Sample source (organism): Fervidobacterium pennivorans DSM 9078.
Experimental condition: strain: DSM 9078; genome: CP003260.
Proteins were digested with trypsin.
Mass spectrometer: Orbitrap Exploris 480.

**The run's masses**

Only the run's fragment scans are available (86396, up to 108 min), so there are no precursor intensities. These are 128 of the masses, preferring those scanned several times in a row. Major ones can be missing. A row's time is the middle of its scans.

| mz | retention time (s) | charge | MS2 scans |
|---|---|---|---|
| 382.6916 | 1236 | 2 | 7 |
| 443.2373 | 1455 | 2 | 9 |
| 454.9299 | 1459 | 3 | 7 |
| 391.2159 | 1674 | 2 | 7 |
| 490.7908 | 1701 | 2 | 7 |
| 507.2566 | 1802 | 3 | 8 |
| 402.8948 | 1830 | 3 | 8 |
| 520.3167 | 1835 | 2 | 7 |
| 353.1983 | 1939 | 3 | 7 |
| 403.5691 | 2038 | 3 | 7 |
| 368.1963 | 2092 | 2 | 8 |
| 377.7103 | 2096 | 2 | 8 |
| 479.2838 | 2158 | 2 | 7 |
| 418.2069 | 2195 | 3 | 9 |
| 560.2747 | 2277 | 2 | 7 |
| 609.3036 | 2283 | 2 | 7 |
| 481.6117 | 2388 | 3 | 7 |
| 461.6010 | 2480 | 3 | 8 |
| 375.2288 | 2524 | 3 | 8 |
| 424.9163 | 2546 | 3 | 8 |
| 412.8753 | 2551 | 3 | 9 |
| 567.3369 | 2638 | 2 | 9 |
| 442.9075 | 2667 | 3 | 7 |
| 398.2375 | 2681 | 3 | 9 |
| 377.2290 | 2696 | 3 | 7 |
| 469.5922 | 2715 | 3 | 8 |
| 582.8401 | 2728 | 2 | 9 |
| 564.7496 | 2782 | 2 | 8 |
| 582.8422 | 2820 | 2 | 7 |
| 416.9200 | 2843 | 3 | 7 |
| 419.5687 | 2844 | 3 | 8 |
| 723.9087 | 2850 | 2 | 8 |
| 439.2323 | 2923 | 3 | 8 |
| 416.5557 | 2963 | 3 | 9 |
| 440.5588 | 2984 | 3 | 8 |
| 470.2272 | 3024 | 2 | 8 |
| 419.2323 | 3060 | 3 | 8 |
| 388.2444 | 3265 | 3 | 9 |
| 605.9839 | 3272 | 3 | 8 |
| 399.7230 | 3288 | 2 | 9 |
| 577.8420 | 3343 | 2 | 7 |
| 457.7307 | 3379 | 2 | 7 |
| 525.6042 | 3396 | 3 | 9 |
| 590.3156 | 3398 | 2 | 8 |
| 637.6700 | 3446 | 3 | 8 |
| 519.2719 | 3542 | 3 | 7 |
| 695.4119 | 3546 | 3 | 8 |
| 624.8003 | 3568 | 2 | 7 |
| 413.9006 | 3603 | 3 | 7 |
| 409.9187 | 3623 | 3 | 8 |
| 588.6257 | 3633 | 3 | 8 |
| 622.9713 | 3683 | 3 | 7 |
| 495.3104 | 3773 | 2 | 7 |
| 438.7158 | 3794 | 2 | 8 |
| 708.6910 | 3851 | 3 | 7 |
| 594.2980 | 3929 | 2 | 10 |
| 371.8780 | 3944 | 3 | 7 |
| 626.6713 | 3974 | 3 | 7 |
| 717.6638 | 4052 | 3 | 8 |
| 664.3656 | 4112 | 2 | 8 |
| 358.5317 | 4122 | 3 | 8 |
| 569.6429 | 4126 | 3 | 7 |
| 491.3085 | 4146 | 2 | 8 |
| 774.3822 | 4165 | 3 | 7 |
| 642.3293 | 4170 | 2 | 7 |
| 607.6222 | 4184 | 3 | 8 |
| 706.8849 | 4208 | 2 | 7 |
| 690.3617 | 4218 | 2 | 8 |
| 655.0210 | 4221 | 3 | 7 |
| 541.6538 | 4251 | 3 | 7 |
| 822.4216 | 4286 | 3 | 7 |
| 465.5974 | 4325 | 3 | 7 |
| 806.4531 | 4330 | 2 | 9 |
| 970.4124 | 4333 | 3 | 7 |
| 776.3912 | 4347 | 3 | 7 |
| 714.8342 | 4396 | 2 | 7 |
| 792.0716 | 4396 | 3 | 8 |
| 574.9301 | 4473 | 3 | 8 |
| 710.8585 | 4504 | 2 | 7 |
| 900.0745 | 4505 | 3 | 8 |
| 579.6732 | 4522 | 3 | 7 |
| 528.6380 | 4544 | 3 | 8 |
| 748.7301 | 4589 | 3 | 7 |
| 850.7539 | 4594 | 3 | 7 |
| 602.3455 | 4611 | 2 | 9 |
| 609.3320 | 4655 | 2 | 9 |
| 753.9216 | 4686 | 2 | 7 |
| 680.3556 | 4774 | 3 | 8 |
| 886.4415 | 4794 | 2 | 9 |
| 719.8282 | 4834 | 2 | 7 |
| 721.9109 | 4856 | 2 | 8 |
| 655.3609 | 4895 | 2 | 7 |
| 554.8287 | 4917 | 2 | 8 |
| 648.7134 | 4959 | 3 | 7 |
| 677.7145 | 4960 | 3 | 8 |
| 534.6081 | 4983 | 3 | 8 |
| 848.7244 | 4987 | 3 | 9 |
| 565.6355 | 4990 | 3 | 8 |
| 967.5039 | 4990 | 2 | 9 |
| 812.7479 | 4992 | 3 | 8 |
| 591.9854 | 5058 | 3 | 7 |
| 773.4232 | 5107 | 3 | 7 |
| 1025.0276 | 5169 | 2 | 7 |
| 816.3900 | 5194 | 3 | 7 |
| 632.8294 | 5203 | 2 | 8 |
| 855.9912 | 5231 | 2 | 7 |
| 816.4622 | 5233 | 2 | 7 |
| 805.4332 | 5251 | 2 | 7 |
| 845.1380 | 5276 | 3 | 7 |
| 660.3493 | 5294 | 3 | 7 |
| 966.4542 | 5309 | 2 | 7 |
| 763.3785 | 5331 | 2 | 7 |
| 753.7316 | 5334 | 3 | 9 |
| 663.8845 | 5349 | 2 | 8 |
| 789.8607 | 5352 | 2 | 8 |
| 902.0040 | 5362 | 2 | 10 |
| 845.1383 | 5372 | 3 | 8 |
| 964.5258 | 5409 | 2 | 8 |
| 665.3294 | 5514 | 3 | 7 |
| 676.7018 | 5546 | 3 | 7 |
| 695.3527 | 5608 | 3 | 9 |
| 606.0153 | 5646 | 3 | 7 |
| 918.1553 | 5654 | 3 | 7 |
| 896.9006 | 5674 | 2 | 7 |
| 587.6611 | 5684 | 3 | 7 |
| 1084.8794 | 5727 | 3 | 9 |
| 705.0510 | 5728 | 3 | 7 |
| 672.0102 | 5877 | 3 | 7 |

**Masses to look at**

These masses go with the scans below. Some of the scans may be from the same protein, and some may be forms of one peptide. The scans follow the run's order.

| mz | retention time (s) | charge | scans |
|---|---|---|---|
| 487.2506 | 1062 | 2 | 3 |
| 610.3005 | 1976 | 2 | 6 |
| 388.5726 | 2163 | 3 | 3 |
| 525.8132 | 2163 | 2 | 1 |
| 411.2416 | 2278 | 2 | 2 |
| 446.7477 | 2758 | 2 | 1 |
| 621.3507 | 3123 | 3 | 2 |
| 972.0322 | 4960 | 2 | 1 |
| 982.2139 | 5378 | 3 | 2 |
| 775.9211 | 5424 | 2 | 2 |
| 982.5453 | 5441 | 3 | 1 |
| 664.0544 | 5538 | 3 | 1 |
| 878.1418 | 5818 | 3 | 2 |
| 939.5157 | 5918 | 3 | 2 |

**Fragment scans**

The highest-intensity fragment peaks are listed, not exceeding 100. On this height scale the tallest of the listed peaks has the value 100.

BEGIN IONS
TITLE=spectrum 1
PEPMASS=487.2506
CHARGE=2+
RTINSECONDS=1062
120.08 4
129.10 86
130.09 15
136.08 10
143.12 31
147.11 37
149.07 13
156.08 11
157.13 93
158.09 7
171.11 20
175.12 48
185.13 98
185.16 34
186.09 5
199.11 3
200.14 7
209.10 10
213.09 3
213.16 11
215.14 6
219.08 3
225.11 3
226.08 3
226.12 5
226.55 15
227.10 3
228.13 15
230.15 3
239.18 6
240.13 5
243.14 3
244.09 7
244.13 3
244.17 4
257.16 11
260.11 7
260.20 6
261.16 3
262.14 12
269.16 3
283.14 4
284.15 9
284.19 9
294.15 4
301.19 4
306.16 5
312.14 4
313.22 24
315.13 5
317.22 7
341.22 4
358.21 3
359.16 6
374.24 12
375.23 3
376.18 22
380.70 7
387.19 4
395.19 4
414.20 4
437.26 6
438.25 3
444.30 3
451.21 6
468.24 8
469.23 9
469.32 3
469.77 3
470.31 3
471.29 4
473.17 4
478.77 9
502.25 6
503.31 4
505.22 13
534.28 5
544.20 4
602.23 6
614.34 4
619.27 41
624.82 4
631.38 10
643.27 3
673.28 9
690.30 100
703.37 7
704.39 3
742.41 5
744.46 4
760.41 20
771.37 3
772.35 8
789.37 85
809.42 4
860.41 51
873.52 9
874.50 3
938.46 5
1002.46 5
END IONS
Interpreted peaks: {"147.11": "y1 +K", "262.14": "y2 +D", "376.18": "y3 +N", "505.22": "y4 +E", "619.27": "y5 +N", "690.30": "y6 +A", "789.37": "y7 +V", "395.19": "y7(2+)", "860.41": "y8 +A", "185.13": "b2 +LA", "284.19": "b3 +V", "129.10": "y1-H2O", "130.09": "y1-NH3", "244.13": "y2-H2O", "673.28": "y6-NH3", "772.35": "y7-NH3", "157.13": "a2", "143.12": "internal AV-CO", "158.09": "internal AN-CO", "171.11": "internal AV", "186.09": "internal AN", "226.08": "internal NE-H2O", "244.09": "internal NE", "315.13": "internal ANE", "414.20": "internal VANE", "473.17": "internal NEND"}
Peptide call: LAVANENDK
How sure: confident
From: Sulfur relay protein TusB/DsrH (Ferpe_0827, H9UBQ0)

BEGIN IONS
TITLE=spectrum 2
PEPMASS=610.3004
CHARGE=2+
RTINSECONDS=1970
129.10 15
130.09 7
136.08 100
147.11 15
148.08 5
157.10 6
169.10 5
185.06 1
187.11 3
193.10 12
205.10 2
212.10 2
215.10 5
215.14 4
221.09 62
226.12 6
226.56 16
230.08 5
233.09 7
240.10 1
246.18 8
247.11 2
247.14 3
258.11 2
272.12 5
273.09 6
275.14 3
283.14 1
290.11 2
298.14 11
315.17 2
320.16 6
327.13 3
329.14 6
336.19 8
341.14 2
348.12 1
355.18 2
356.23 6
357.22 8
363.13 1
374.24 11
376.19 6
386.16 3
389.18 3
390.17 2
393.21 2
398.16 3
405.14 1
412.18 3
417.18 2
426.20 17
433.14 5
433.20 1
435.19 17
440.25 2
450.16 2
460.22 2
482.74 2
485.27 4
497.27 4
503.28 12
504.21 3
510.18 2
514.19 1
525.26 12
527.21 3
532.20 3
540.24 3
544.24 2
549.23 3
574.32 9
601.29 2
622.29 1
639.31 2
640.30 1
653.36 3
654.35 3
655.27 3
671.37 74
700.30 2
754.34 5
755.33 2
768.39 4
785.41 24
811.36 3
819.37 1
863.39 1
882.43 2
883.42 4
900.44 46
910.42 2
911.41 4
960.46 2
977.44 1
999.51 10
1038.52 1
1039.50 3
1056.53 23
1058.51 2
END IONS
Interpreted peaks: {"147.11": "y1 +K", "246.18": "y2 +V", "374.24": "y3 +Q", "503.28": "y4 +E", "574.32": "y5 +A", "671.37": "y6 +P", "336.19": "y6(2+)", "785.41": "y7 +N", "393.21": "y7(2+)", "900.44": "y8 +D", "999.51": "y9 +V", "1056.53": "y10 +G", "221.09": "b2 +YG", "320.16": "b3 +V", "435.19": "b4 +D", "549.23": "b5 +N", "129.10": "y1-H2O", "130.09": "y1-NH3", "356.23": "y3-H2O", "357.22": "y3-NH3", "485.27": "y4-H2O", "653.36": "y6-H2O", "654.35": "y6-NH3", "768.39": "y7-NH3", "882.43": "y8-H2O", "883.42": "y8-NH3", "1038.52": "y10-H2O", "1039.50": "y10-NH3", "417.18": "b4-H2O", "532.20": "b5-NH3", "700.30": "b7-NH3", "193.10": "a2", "601.29": "precursor-H2O(2+)", "157.10": "internal GV", "169.10": "internal PA", "187.11": "internal VD-CO", "212.10": "internal NP", "215.10": "internal VD", "230.08": "internal DN", "240.10": "internal EQ-H2O", "258.11": "internal EQ", "272.12": "internal GVD", "283.14": "internal NPA", "298.14": "internal PAE", "327.13": "internal DNP", "329.14": "internal VDN", "386.16": "internal GVDN", "412.18": "internal NPAE", "426.20": "internal VDNP", "525.26": "internal PAEQV", "136.08": "immonium Y"}
Peptide call: YGVDNPAEQVK
How sure: confident
From: Sulfur relay protein TusB/DsrH (Ferpe_0827, H9UBQ0)

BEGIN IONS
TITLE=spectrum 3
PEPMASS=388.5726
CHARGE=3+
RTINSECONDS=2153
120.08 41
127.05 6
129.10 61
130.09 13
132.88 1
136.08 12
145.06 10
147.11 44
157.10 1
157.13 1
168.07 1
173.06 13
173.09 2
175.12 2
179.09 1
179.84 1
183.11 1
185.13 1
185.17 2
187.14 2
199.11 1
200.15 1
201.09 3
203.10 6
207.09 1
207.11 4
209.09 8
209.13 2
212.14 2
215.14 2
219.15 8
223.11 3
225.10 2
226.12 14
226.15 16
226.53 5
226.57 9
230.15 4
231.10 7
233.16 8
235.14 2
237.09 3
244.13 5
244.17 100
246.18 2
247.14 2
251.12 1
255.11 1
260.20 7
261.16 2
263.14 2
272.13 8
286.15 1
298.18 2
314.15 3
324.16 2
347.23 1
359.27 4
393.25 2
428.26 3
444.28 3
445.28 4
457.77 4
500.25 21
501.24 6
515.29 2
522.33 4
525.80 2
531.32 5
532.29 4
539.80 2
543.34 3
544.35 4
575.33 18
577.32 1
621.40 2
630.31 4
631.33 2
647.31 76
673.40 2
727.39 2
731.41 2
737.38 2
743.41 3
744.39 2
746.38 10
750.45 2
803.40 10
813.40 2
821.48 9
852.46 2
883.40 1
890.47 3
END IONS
Interpreted peaks: {"147.11": "y1 +K", "260.20": "y2 +L", "359.27": "y3 +V", "522.33": "y4 +Y", "621.40": "y5 +V", "750.45": "y6 +E", "821.48": "y7 +A", "525.80": "y9(2+) +TK", "215.14": "b2 +LT", "129.10": "y1-H2O", "130.09": "y1-NH3", "187.14": "a2", "136.08": "immonium Y"}
Peptide call: LTKAEVYVLK
How sure: probable
From: Sulfur relay protein TusB/DsrH (Ferpe_0827, H9UBQ0)

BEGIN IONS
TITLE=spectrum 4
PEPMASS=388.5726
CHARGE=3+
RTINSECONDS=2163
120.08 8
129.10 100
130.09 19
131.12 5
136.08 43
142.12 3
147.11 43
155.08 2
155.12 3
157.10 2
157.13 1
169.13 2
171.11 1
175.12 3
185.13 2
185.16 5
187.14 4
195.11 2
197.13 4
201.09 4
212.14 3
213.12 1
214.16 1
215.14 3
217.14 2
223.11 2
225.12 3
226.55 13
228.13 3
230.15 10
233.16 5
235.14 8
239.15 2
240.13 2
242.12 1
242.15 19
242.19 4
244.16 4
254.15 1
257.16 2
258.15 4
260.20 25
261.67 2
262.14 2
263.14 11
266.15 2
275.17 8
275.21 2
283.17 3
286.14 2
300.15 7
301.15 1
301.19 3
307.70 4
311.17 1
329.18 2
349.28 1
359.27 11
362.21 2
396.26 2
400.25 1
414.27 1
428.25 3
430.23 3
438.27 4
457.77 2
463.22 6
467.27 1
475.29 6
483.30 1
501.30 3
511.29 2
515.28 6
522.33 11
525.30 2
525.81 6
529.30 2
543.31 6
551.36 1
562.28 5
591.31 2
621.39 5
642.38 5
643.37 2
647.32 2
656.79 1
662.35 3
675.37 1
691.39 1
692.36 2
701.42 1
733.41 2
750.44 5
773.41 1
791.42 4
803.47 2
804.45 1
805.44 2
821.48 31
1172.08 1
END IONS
Same precursor as scan 3 and at about the same time. Shared peaks include that scan's y1, y2, y3, y4, y5, y6, y7 and y9(2+).
Interpreted peaks: {"147.11": "y1 +K", "260.20": "y2 +L", "359.27": "y3 +V", "522.33": "y4 +Y", "261.67": "y4(2+)", "621.39": "y5 +V", "750.44": "y6 +E", "821.48": "y7 +A", "475.29": "y8(2+) +K", "525.81": "y9(2+) +T", "215.14": "b2 +LT", "414.27": "b4 +KA", "543.31": "b5 +E", "642.38": "b6 +V", "805.44": "b7 +Y", "129.10": "y1-H2O", "130.09": "y1-NH3", "242.19": "y2-H2O", "733.41": "y6-NH3", "803.47": "y7-H2O", "804.45": "y7-NH3", "197.13": "b2-H2O", "396.26": "b4-H2O", "525.30": "b5-H2O", "187.14": "a2", "201.09": "internal AE", "212.14": "internal TK-H2O", "230.15": "internal TK", "235.14": "internal VY-CO", "263.14": "internal VY", "300.15": "internal AEV", "311.17": "internal KAE-H2O", "329.18": "internal KAE", "362.21": "internal VYV", "428.25": "internal KAEV", "430.23": "internal TKAE", "463.22": "internal AEVY", "136.08": "immonium Y"}
Peptide call: LTKAEVYVLK
How sure: confident
From: Sulfur relay protein TusB/DsrH (Ferpe_0827, H9UBQ0)

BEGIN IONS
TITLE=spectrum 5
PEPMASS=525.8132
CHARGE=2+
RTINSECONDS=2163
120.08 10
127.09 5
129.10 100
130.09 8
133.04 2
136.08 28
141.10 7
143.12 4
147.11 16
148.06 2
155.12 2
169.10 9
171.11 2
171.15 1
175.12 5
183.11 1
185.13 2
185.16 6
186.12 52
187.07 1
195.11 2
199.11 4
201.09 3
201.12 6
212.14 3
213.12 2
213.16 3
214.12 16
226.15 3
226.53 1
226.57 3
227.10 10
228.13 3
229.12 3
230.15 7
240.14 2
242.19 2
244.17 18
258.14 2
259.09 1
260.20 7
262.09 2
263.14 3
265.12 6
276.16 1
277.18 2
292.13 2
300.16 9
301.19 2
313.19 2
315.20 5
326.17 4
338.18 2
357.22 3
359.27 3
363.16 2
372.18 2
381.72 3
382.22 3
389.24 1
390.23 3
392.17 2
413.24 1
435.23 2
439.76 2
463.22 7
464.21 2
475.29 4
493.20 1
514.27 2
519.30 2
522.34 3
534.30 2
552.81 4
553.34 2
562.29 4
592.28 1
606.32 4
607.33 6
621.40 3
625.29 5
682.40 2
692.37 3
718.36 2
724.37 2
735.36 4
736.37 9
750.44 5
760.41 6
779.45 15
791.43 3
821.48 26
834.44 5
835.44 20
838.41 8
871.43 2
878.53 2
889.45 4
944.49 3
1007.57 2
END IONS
Relative to scan 3, this peptide measures about 113.08 Da lighter. Shared peaks include scan 3's y1, y2, y3, y4, y5, y6 and y7.
Interpreted peaks: {"147.11": "y1 +K", "260.20": "y2 +L", "359.27": "y3 +V", "522.34": "y4 +Y", "621.40": "y5 +V", "750.44": "y6 +E", "821.48": "y7 +A", "475.29": "y8(2+) +K", "230.15": "b2 +TK", "301.19": "b3 +A", "692.37": "b6 +EVY", "791.43": "b7 +V", "129.10": "y1-H2O", "130.09": "y1-NH3", "242.19": "y2-H2O", "212.14": "b2-H2O", "213.12": "b2-NH3", "300.16": "internal AEV", "463.22": "internal AEVY", "136.08": "immonium Y"}
Peptide call: TKAEVYVLK
How sure: confident
From: Sulfur relay protein TusB/DsrH (Ferpe_0827, H9UBQ0)

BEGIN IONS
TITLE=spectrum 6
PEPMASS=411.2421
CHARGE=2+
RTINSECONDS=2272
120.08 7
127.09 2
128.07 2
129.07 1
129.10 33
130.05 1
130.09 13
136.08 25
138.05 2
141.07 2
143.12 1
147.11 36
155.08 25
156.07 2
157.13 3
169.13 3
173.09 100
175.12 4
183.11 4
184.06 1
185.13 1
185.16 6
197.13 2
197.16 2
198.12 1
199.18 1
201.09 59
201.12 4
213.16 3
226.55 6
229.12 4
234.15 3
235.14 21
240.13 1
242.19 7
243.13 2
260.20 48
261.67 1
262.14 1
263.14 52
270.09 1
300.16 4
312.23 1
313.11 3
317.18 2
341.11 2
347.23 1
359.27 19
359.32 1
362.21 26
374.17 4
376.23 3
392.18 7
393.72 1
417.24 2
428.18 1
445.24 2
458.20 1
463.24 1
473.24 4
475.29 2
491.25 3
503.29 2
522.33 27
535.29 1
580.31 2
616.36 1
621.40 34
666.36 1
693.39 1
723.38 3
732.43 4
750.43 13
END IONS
Compared with scan 5, the neutral mass is about 229.14 Da lighter. The peaks in common include that scan's y1, y2, y3, y4, y5 and y6.
Interpreted peaks: {"147.11": "y1 +K", "260.20": "y2 +L", "359.27": "y3 +V", "522.33": "y4 +Y", "261.67": "y4(2+)", "621.40": "y5 +V", "750.43": "y6 +E", "201.09": "b2 +AE", "300.16": "b3 +V", "129.10": "y1-H2O", "130.09": "y1-NH3", "242.19": "y2-H2O", "732.43": "y6-H2O", "173.09": "a2", "185.16": "internal VL-CO", "213.16": "internal VL", "229.12": "internal EV", "235.14": "internal VY-CO", "263.14": "internal VY", "362.21": "internal VYV", "374.17": "internal EVY-H2O", "376.23": "internal YVL", "392.18": "internal EVY", "475.29": "internal VYVL", "491.25": "internal EVYV", "136.08": "immonium Y"}
Peptide call: AEVYVLK
How sure: confident
From: Sulfur relay protein TusB/DsrH (Ferpe_0827, H9UBQ0)

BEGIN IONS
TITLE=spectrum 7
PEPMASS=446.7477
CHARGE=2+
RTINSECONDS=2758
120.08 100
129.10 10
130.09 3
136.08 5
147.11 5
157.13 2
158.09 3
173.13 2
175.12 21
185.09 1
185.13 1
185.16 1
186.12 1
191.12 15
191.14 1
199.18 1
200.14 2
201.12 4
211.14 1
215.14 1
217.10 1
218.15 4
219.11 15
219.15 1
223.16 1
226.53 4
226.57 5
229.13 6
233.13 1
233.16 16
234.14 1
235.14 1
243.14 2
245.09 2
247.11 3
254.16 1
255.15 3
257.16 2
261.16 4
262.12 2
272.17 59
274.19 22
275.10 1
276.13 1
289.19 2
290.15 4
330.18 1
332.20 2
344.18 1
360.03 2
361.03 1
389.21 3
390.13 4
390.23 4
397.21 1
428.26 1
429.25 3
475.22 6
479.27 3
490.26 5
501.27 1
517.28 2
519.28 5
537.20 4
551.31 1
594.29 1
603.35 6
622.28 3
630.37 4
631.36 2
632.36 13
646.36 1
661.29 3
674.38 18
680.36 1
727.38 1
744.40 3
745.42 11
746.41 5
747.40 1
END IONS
Interpreted peaks: {"175.12": "y1 +R", "274.19": "y2 +V", "389.21": "y3 +D", "490.26": "y4 +T", "603.35": "y5 +L", "674.38": "y6 +A", "745.42": "y7 +A", "219.11": "b2 +FA", "290.15": "b3 +A", "158.09": "y1-NH3", "257.16": "y2-NH3", "191.12": "a2", "157.13": "internal AL-CO", "185.13": "internal AL", "215.14": "internal LT", "120.08": "immonium F"}
Peptide call: FAALTDVR
How sure: confident
From: Sulfur relay protein TusB/DsrH (Ferpe_0827, H9UBQ0)

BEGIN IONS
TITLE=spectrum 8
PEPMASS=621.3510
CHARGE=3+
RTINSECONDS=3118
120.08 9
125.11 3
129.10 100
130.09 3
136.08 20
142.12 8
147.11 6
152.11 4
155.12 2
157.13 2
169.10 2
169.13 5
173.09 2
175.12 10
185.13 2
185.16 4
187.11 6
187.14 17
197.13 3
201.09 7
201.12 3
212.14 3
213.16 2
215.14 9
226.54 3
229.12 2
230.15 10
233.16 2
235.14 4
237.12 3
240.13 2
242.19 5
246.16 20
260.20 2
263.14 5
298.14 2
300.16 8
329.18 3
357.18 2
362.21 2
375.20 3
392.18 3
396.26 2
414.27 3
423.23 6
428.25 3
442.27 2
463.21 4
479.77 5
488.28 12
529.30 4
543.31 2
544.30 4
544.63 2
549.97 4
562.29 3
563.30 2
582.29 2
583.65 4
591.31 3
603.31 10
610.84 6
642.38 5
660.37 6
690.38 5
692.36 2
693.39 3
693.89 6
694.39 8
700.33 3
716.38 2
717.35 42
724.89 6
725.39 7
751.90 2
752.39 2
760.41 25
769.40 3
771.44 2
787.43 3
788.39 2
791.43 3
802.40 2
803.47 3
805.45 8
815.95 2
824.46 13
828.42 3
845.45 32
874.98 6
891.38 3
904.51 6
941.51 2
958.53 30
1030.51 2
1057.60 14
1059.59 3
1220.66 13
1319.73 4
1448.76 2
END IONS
Relative to scan 3, this peptide measures about 698.34 Da heavier. Shared peaks include scan 3's b2. Moved by the same mass: scan 3's y1 to 845.45 (y7 here), y2 to 958.53 (y8 here), y3 to 1057.60 (y9 here), y4 to 1220.66 (y10 here), y5 to 1319.73 (y11 here).
Interpreted peaks: {"175.12": "y1 +R", "246.16": "y2 +A", "375.20": "y3 +E", "488.28": "y4 +L", "603.31": "y5 +D", "717.35": "y6 +N", "845.45": "y7 +K", "423.23": "y7(2+)", "958.53": "y8 +L", "479.77": "y8(2+)", "1057.60": "y9 +V", "529.30": "y9(2+)", "1220.66": "y10 +Y", "610.84": "y10(2+)", "1319.73": "y11 +V", "660.37": "y11(2+)", "1448.76": "y12 +E", "724.89": "y12(2+)", "760.41": "y13(2+) +A", "824.46": "y14(2+) +K", "549.97": "y14(3+)", "874.98": "y15(2+) +T", "583.65": "y15(3+)", "215.14": "b2 +LT", "414.27": "b4 +KA", "543.31": "b5 +E", "642.38": "b6 +V", "805.45": "b7 +Y", "904.51": "b8 +V", "700.33": "y6-NH3", "828.42": "y7-NH3", "941.51": "y8-NH3", "716.38": "y12-NH3(2+)", "751.90": "y13-NH3(2+)", "815.95": "y14-NH3(2+)", "197.13": "b2-H2O", "396.26": "b4-H2O", "787.43": "b7-H2O", "187.14": "a2", "173.09": "internal AE-CO", "185.16": "internal VL-CO", "201.09": "internal AE", "201.12": "internal EV-CO", "212.14": "internal TK-H2O", "213.16": "internal VL", "229.12": "internal EV", "230.15": "internal TK", "235.14": "internal VY-CO", "242.19": "internal LK", "263.14": "internal VY", "300.16": "internal AEV", "329.18": "internal KAE", "362.21": "internal VYV", "392.18": "internal EVY", "428.25": "internal KAEV", "136.08": "immonium Y", "725.39": "y12(2+) M+1"}
Peptide call: LTKAEVYVLKNDLEAR
How sure: confident
From: Sulfur relay protein TusB/DsrH (Ferpe_0827, H9UBQ0)

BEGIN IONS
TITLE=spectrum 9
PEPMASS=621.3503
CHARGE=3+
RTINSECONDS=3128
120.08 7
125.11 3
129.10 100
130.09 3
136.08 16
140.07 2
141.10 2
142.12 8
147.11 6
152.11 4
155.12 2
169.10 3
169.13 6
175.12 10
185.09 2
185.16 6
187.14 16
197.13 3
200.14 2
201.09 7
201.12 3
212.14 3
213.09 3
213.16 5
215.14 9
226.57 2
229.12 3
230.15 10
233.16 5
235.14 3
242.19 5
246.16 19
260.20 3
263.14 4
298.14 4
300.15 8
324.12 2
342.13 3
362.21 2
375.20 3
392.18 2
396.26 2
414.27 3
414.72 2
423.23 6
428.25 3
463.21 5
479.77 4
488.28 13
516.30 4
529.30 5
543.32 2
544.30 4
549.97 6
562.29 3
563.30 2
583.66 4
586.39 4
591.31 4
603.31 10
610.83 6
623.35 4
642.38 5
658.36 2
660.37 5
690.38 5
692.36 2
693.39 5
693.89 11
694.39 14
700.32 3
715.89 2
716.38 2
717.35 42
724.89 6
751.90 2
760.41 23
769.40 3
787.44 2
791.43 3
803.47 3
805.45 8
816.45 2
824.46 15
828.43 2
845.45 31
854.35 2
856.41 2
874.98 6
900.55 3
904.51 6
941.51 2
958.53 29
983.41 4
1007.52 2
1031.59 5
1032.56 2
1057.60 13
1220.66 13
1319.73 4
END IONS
Same precursor as scan 8 and at about the same time. Shared peaks include that scan's y11, y11(2+), y12(2+), y13(2+), y14(2+), y14(3+), y15(2+) and y15(3+).
Interpreted peaks: {"175.12": "y1 +R", "246.16": "y2 +A", "375.20": "y3 +E", "488.28": "y4 +L", "603.31": "y5 +D", "717.35": "y6 +N", "845.45": "y7 +K", "423.23": "y7(2+)", "958.53": "y8 +L", "479.77": "y8(2+)", "1057.60": "y9 +V", "529.30": "y9(2+)", "1220.66": "y10 +Y", "610.83": "y10(2+)", "1319.73": "y11 +V", "660.37": "y11(2+)", "724.89": "y12(2+) +E", "760.41": "y13(2+) +A", "824.46": "y14(2+) +K", "549.97": "y14(3+)", "874.98": "y15(2+) +T", "583.66": "y15(3+)", "215.14": "b2 +LT", "414.27": "b4 +KA", "543.32": "b5 +E", "642.38": "b6 +V", "805.45": "b7 +Y", "904.51": "b8 +V", "828.43": "y7-NH3", "414.72": "y7-NH3(2+)", "941.51": "y8-NH3", "715.89": "y12-H2O(2+)", "716.38": "y12-NH3(2+)", "751.90": "y13-NH3(2+)", "197.13": "b2-H2O", "396.26": "b4-H2O", "187.14": "a2", "185.16": "internal VL-CO", "200.14": "internal KA", "201.09": "internal AE", "201.12": "internal EV-CO", "212.14": "internal TK-H2O", "213.16": "internal VL", "229.12": "internal EV", "230.15": "internal TK", "235.14": "internal VY-CO", "242.19": "internal LK", "263.14": "internal VY", "300.15": "internal AEV", "362.21": "internal VYV", "392.18": "internal EVY", "428.25": "internal KAEV", "136.08": "immonium Y"}
Peptide call: LTKAEVYVLKNDLEAR
How sure: confident
From: Sulfur relay protein TusB/DsrH (Ferpe_0827, H9UBQ0)

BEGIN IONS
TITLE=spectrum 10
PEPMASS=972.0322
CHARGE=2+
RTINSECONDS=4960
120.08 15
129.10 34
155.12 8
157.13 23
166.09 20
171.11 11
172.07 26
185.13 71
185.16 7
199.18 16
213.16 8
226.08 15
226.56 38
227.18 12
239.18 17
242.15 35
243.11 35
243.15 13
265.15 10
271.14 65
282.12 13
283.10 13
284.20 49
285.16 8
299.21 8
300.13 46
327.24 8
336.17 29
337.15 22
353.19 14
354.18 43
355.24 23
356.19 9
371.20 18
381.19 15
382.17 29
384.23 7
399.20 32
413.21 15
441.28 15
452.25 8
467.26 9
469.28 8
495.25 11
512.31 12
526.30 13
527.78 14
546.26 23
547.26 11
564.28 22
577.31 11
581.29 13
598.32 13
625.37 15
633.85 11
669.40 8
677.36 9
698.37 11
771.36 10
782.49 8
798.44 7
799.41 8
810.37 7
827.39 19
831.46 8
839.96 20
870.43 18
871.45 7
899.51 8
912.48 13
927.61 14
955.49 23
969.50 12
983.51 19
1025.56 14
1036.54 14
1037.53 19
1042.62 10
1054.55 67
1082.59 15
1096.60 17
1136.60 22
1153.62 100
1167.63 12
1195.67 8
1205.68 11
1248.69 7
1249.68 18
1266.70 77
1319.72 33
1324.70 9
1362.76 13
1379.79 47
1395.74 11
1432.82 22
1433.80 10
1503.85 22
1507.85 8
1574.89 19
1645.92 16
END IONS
Interpreted peaks: {"166.09": "y1 +F", "265.15": "y2 +V", "564.28": "y5 +QNG", "677.36": "y6 +I", "185.13": "b2 +LA", "284.20": "b3 +V", "355.24": "b4 +A", "469.28": "b5 +N", "598.32": "b6 +E", "827.39": "b8 +ND", "955.49": "b9 +K", "1054.55": "b10 +V", "527.78": "b10(2+)", "1153.62": "b11 +V", "577.31": "b11(2+)", "1266.70": "b12 +L", "633.85": "b12(2+)", "1379.79": "b13 +I", "1507.85": "b14 +Q", "839.96": "b16(2+) +NG", "452.25": "b5-NH3", "581.29": "b6-NH3", "1036.54": "b10-H2O", "1037.53": "b10-NH3", "1136.60": "b11-NH3", "1248.69": "b12-H2O", "1249.68": "b12-NH3", "1362.76": "b13-NH3", "157.13": "a2", "327.24": "a4", "441.28": "a5", "171.11": "internal AV", "172.07": "internal NG", "185.16": "internal VL-CO", "199.18": "internal LI-CO", "213.16": "internal VL", "227.18": "internal LI", "242.15": "internal IQ", "243.11": "internal QN", "271.14": "internal NGV", "285.16": "internal VAN", "300.13": "internal QNG", "356.19": "internal IQN", "399.20": "internal QNGV", "413.21": "internal IQNG", "120.08": "immonium F"}
Peptide call: LAVANENDKVVLIQNGVF
How sure: confident
From: Sulfur relay protein TusB/DsrH (Ferpe_0827, H9UBQ0)

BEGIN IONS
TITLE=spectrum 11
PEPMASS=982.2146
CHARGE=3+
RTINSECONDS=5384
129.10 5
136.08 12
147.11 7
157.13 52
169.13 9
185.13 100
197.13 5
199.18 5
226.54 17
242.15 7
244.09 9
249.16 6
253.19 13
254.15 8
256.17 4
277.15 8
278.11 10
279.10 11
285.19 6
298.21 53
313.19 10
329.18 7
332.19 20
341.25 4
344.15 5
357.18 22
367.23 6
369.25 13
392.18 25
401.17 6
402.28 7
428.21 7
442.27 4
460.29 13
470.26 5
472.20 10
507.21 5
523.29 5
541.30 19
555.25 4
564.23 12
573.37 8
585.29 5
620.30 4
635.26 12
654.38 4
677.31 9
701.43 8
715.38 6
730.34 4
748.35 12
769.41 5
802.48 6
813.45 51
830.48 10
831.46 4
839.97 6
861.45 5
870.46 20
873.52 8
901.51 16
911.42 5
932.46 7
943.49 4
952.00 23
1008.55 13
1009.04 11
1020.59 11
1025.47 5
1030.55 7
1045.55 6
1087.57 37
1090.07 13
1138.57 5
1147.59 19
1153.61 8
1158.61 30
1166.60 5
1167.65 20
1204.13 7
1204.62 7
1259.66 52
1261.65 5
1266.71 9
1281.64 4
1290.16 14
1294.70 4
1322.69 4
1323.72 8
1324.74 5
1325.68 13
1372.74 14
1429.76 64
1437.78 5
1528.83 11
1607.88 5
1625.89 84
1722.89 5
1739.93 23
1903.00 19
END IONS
Relative to scan 10, this peptide measures about 1001.57 Da heavier. Recurring here: that scan's b2, b11, b12 and b16(2+). Shifted by that mass: scan 10's y1 to 1167.65 (y10 here).
Interpreted peaks: {"147.11": "y1 +K", "402.28": "y3 +VR", "802.48": "y7", "873.52": "y8 +A", "1020.59": "y9 +F", "1167.65": "y10 +F", "1323.72": "y12 +GV", "1437.78": "y13 +N", "185.13": "b2 +LA", "1153.61": "b11", "1266.71": "b12 +L", "839.97": "b16(2+)", "129.10": "y1-H2O", "1322.69": "y24-NH3(2+)", "831.46": "b16-NH3(2+)", "157.13": "a2"}
Peptide call: LAVANENDKVVLIQNGVFFAALTDVRK
How sure: probable
From: Sulfur relay protein TusB/DsrH (Ferpe_0827, H9UBQ0)

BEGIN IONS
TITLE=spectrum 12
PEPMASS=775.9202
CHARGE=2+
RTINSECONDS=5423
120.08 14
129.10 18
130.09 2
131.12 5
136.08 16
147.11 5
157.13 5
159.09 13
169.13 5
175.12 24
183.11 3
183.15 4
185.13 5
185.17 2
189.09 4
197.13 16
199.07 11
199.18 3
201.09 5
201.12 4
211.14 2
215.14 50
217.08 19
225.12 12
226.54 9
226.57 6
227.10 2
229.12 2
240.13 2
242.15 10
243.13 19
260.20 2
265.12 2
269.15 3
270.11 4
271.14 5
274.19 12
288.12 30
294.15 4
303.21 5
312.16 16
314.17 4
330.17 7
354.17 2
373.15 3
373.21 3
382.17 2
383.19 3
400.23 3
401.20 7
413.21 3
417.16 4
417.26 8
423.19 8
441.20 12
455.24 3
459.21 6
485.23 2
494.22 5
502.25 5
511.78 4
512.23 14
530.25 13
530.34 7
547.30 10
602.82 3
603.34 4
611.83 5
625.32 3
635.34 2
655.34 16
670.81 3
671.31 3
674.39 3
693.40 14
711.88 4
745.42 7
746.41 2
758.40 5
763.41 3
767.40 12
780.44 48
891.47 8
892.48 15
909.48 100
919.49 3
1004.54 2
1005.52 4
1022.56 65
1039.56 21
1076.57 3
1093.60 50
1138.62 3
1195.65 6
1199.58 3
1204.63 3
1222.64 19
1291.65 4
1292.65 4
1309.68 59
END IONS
Relative to scan 7, this peptide measures about 658.35 Da heavier. Shared peaks include scan 7's y1, y2, y5, y6 and y7.
Interpreted peaks: {"175.12": "y1 +R", "274.19": "y2 +V", "603.34": "y5 +LTD", "674.39": "y6 +A", "745.42": "y7 +A", "373.21": "y7(2+)", "892.48": "y8 +F", "1039.56": "y9 +F", "1138.62": "y10 +V", "1195.65": "y11 +G", "1309.68": "y12 +N", "655.34": "y12(2+)", "242.15": "b2 +IQ", "413.21": "b4 +NG", "1292.65": "y12-NH3", "225.12": "b2-NH3", "767.40": "precursor-NH3(2+)", "271.14": "internal NGV", "312.16": "internal LTD-H2O", "330.17": "internal LTD", "401.20": "internal ALTD", "120.08": "immonium F"}
Peptide call: IQNGVFFAALTDVR
How sure: confident
From: Sulfur relay protein TusB/DsrH (Ferpe_0827, H9UBQ0)

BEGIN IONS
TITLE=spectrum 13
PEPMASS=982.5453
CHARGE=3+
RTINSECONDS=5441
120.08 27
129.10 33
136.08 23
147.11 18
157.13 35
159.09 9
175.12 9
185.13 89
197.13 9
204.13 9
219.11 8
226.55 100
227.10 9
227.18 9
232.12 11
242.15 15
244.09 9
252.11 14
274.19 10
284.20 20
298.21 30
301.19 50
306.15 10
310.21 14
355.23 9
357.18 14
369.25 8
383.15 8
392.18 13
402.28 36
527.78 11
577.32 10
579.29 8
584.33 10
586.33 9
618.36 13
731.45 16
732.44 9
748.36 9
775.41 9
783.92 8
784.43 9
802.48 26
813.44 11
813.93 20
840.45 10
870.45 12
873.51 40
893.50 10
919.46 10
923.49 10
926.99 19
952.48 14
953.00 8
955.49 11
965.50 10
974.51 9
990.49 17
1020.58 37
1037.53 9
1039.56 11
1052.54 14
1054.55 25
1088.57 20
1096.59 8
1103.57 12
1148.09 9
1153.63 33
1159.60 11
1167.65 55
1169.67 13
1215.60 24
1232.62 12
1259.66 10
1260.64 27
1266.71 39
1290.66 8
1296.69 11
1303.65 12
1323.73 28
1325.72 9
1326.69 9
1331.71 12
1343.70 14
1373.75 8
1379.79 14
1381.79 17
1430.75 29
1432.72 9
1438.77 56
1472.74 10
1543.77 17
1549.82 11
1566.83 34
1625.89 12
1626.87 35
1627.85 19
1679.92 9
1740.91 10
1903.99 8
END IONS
Relative to scan 11, this peptide measures about 0.99 Da heavier. Shared peaks include that scan's b11, b12, y1, y3, y7, y8, y9 and y10. Moved by the same mass, divided by the ion's charge: scan 11's b16(2+) to 840.45, y13 to 1438.77.
Interpreted peaks: {"147.11": "y1 +K", "402.28": "y3 +VR", "618.36": "y5 +TD", "731.45": "y6 +L", "802.48": "y7 +A", "873.51": "y8 +A", "1020.58": "y9 +F", "1167.65": "y10 +F", "584.33": "y10(2+)", "1438.77": "y13 +N[+0.9840]GV", "1566.83": "y14 +Q", "783.92": "y14(2+)", "1331.71": "y24(2+)", "185.13": "b2 +LA", "284.20": "b3 +V", "355.23": "b4 +A", "955.49": "b9", "1054.55": "b10 +V", "527.78": "b10(2+)", "1153.63": "b11 +V", "577.32": "b11(2+)", "1266.71": "b12 +L", "1379.79": "b13 +I", "840.45": "b16(2+) +QN[+0.9840]G", "129.10": "y1-H2O", "1037.53": "b10-NH3", "157.13": "a2", "219.11": "internal FA", "227.18": "internal LI", "242.15": "internal IQ", "244.09": "internal NE", "120.08": "immonium F"}
Peptide call: LAVANENDKVVLIQN[+0.9840]GVFFAALTDVRK
How sure: probable
From: Sulfur relay protein TusB/DsrH (Ferpe_0827, H9UBQ0)

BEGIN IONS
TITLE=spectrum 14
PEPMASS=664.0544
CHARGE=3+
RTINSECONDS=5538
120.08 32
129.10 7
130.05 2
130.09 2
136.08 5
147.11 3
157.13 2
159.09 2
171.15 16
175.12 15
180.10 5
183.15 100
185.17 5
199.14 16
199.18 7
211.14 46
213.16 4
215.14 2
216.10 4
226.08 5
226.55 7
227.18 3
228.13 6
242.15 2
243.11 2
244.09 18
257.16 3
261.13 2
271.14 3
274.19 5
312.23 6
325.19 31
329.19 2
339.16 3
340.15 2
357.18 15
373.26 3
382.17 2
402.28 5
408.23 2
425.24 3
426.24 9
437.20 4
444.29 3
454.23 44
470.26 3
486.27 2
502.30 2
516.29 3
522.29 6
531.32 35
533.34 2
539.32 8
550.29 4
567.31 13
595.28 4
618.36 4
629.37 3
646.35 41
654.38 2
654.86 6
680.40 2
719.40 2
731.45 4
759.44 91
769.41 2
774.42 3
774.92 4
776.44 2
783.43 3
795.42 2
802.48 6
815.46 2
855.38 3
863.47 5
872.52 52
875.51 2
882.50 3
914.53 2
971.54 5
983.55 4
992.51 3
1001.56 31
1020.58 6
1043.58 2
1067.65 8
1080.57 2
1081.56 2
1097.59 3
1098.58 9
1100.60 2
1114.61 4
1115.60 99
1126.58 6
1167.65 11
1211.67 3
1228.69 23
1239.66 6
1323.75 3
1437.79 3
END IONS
Against scan 11, the neutral mass is about 954.48 Da lighter. The peaks in common include scan 11's y1, y3, y7, y9, y10, y12 and y13. Shifted by that mass: scan 11's b12 to 312.23 (b3 here).
Interpreted peaks: {"147.11": "y1 +K", "402.28": "y3 +VR", "618.36": "y5 +TD", "731.45": "y6 +L", "802.48": "y7 +A", "1020.58": "y9 +FA", "1167.65": "y10 +F", "1323.75": "y12 +GV", "1437.79": "y13 +N", "719.40": "y13(2+)", "783.43": "y14(2+) +Q", "199.14": "b2 +VV", "312.23": "b3 +L", "129.10": "y1-H2O", "130.09": "y1-NH3", "774.42": "y14-H2O(2+)", "774.92": "y14-NH3(2+)", "171.15": "a2", "120.08": "immonium F"}
Peptide call: VVLIQNGVFFAALTDVRK
How sure: probable
From: Sulfur relay protein TusB/DsrH (Ferpe_0827, H9UBQ0)

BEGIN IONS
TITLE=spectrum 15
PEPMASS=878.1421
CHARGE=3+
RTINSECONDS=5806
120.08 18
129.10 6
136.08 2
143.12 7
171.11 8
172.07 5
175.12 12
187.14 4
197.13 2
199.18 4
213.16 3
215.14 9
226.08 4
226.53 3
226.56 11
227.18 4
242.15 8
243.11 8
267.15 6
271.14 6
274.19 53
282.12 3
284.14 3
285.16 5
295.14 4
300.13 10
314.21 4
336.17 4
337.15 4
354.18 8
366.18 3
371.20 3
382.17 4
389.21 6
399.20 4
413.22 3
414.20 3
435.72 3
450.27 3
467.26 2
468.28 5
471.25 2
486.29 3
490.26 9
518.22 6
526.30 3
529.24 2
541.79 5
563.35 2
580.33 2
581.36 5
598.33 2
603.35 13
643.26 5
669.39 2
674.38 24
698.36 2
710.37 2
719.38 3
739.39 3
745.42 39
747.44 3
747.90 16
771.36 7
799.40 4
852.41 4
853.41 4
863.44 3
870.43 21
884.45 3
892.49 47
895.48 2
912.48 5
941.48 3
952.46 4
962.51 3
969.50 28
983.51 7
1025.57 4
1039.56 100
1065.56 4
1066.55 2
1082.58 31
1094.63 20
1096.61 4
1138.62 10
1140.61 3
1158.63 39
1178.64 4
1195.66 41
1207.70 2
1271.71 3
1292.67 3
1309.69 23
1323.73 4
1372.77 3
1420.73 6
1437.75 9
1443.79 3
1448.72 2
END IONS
Relative to scan 12, the neutral mass is about 1081.58 Da heavier. Shared peaks include that scan's y2, y5, y6, y7, y8, y9, y10 and y12. Shifted by that mass: that scan's b2 to 1323.73 (b12 here).
Interpreted peaks: {"175.12": "y1 +R", "274.19": "y2 +V", "389.21": "y3 +D", "490.26": "y4 +T", "603.35": "y5 +L", "674.38": "y6 +A", "745.42": "y7 +A", "892.49": "y8 +F", "1039.56": "y9 +F", "1138.62": "y10 +V", "1309.69": "y12 +NG", "171.11": "b2 +VA", "285.16": "b3 +N", "414.20": "b4 +E", "643.26": "b6 +ND", "771.36": "b7 +K", "870.43": "b8 +V", "435.72": "b8(2+)", "969.50": "b9 +V", "1082.58": "b10 +L", "541.79": "b10(2+)", "1195.66": "b11 +I", "598.33": "b11(2+)", "1323.73": "b12 +Q", "719.38": "b13(2+) +N", "747.90": "b14(2+) +G", "371.20": "y3-H2O", "1292.67": "y12-NH3", "267.15": "b3-H2O", "853.41": "b8-NH3", "952.46": "b9-NH3", "1065.56": "b10-NH3", "1178.64": "b11-NH3", "739.39": "b14-NH3(2+)", "143.12": "a2", "172.07": "internal NG", "187.14": "internal LT-CO", "197.13": "internal LT-H2O", "199.18": "internal LI-CO", "213.16": "internal VL", "215.14": "internal LT", "227.18": "internal LI", "242.15": "internal IQ", "243.11": "internal QN", "271.14": "internal NGV", "295.14": "internal FF", "300.13": "internal QNG", "366.18": "internal FFA", "399.20": "internal QNGV", "413.22": "internal IQNG", "120.08": "immonium F"}
Peptide call: VANENDKVVLIQNGVFFAALTDVR
How sure: confident
From: Sulfur relay protein TusB/DsrH (Ferpe_0827, H9UBQ0)

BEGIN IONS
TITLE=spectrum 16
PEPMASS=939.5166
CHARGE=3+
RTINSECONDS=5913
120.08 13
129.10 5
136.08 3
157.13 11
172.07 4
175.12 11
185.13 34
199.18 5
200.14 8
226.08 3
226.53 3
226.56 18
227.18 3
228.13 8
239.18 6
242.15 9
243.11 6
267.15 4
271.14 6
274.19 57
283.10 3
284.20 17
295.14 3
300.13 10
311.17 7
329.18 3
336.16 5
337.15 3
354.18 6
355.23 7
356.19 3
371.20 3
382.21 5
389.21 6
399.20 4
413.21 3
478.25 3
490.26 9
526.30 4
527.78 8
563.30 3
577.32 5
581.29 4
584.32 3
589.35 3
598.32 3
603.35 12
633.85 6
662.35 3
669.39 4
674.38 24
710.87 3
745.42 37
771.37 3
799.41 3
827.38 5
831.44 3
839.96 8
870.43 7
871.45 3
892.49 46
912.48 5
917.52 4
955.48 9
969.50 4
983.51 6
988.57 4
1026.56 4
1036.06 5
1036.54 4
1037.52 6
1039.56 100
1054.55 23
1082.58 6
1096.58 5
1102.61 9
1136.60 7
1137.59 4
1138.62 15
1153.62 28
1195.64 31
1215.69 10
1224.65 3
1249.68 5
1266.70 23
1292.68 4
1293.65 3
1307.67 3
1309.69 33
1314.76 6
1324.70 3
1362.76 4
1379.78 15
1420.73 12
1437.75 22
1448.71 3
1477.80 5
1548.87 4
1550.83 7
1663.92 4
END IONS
Compared with scan 11, the neutral mass is about 128.09 Da lighter. Recurring here: that scan's b2, b11, b12 and b16(2+). Moved by the same mass: scan 11's y3 to 274.19 (y2 here), y7 to 674.38 (y6 here), y8 to 745.42 (y7 here), y9 to 892.49 (y8 here), y10 to 1039.56 (y9 here).
Interpreted peaks: {"175.12": "y1 +R", "274.19": "y2 +V", "389.21": "y3 +D", "490.26": "y4 +T", "603.35": "y5 +L", "674.38": "y6 +A", "745.42": "y7 +A", "892.49": "y8 +F", "1039.56": "y9 +F", "1138.62": "y10 +V", "1195.64": "y11 +G", "1309.69": "y12 +N", "1437.75": "y13 +Q", "1550.83": "y14 +I", "1663.92": "y15 +L", "185.13": "b2 +LA", "284.20": "b3 +V", "355.23": "b4 +A", "598.32": "b6 +NE", "827.38": "b8 +ND", "955.48": "b9 +K", "478.25": "b9(2+)", "1054.55": "b10 +V", "527.78": "b10(2+)", "1153.62": "b11 +V", "577.32": "b11(2+)", "1266.70": "b12 +L", "633.85": "b12(2+)", "1379.78": "b13 +I", "839.96": "b16(2+) +QNG", "371.20": "y3-H2O", "329.18": "y6-NH3(2+)", "1420.73": "y13-NH3", "581.29": "b6-NH3", "1036.54": "b10-H2O", "1037.52": "b10-NH3", "1136.60": "b11-NH3", "1249.68": "b12-NH3", "1362.76": "b13-NH3", "831.44": "b16-NH3(2+)", "157.13": "a2", "1026.56": "a10", "172.07": "internal NG", "199.18": "internal LI-CO", "227.18": "internal LI", "242.15": "internal IQ", "243.11": "internal QN", "267.15": "internal FF-CO", "271.14": "internal NGV", "295.14": "internal FF", "300.13": "internal QNG", "356.19": "internal IQN", "399.20": "internal QNGV", "413.21": "internal IQNG", "120.08": "immonium F"}
Peptide call: LAVANENDKVVLIQNGVFFAALTDVR
How sure: confident
From: Sulfur relay protein TusB/DsrH (Ferpe_0827, H9UBQ0)

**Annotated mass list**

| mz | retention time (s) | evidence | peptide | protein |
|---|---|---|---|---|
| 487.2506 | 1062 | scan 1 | LAVANENDK | Sulfur relay protein TusB/DsrH (H9UBQ0) |
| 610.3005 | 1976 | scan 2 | YGVDNPAEQVK | Sulfur relay protein TusB/DsrH (H9UBQ0) |
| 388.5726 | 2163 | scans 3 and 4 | LTKAEVYVLK | Sulfur relay protein TusB/DsrH (H9UBQ0) |
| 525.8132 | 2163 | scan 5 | TKAEVYVLK | Sulfur relay protein TusB/DsrH (H9UBQ0) |
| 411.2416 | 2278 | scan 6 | AEVYVLK | Sulfur relay protein TusB/DsrH (H9UBQ0) |
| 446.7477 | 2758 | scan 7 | FAALTDVR | Sulfur relay protein TusB/DsrH (H9UBQ0) |
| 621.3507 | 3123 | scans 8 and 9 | LTKAEVYVLKNDLEAR | Sulfur relay protein TusB/DsrH (H9UBQ0) |
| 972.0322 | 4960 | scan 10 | LAVANENDKVVLIQNGVF | Sulfur relay protein TusB/DsrH (H9UBQ0) |
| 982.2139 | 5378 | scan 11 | LAVANENDKVVLIQNGVFFAALTDVRK | Sulfur relay protein TusB/DsrH (H9UBQ0) |
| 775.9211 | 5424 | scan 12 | IQNGVFFAALTDVR | Sulfur relay protein TusB/DsrH (H9UBQ0) |
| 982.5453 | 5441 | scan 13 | LAVANENDKVVLIQN[+0.9840]GVFFAALTDVRK | Sulfur relay protein TusB/DsrH (H9UBQ0) |
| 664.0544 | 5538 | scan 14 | VVLIQNGVFFAALTDVRK | Sulfur relay protein TusB/DsrH (H9UBQ0) |
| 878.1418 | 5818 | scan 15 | VANENDKVVLIQNGVFFAALTDVR | Sulfur relay protein TusB/DsrH (H9UBQ0) |
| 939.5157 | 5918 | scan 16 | LAVANENDKVVLIQNGVFFAALTDVR | Sulfur relay protein TusB/DsrH (H9UBQ0) |

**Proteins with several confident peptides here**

- Scans 1, 2, 3, 4, 5, 6, 7, 8, 9, 10, 11, 12, 13, 14, 15 and 16: 13 peptides of Sulfur relay protein TusB/DsrH (Ferpe_0827, H9UBQ0). These scans cover residues 8-61 of its 91 residues.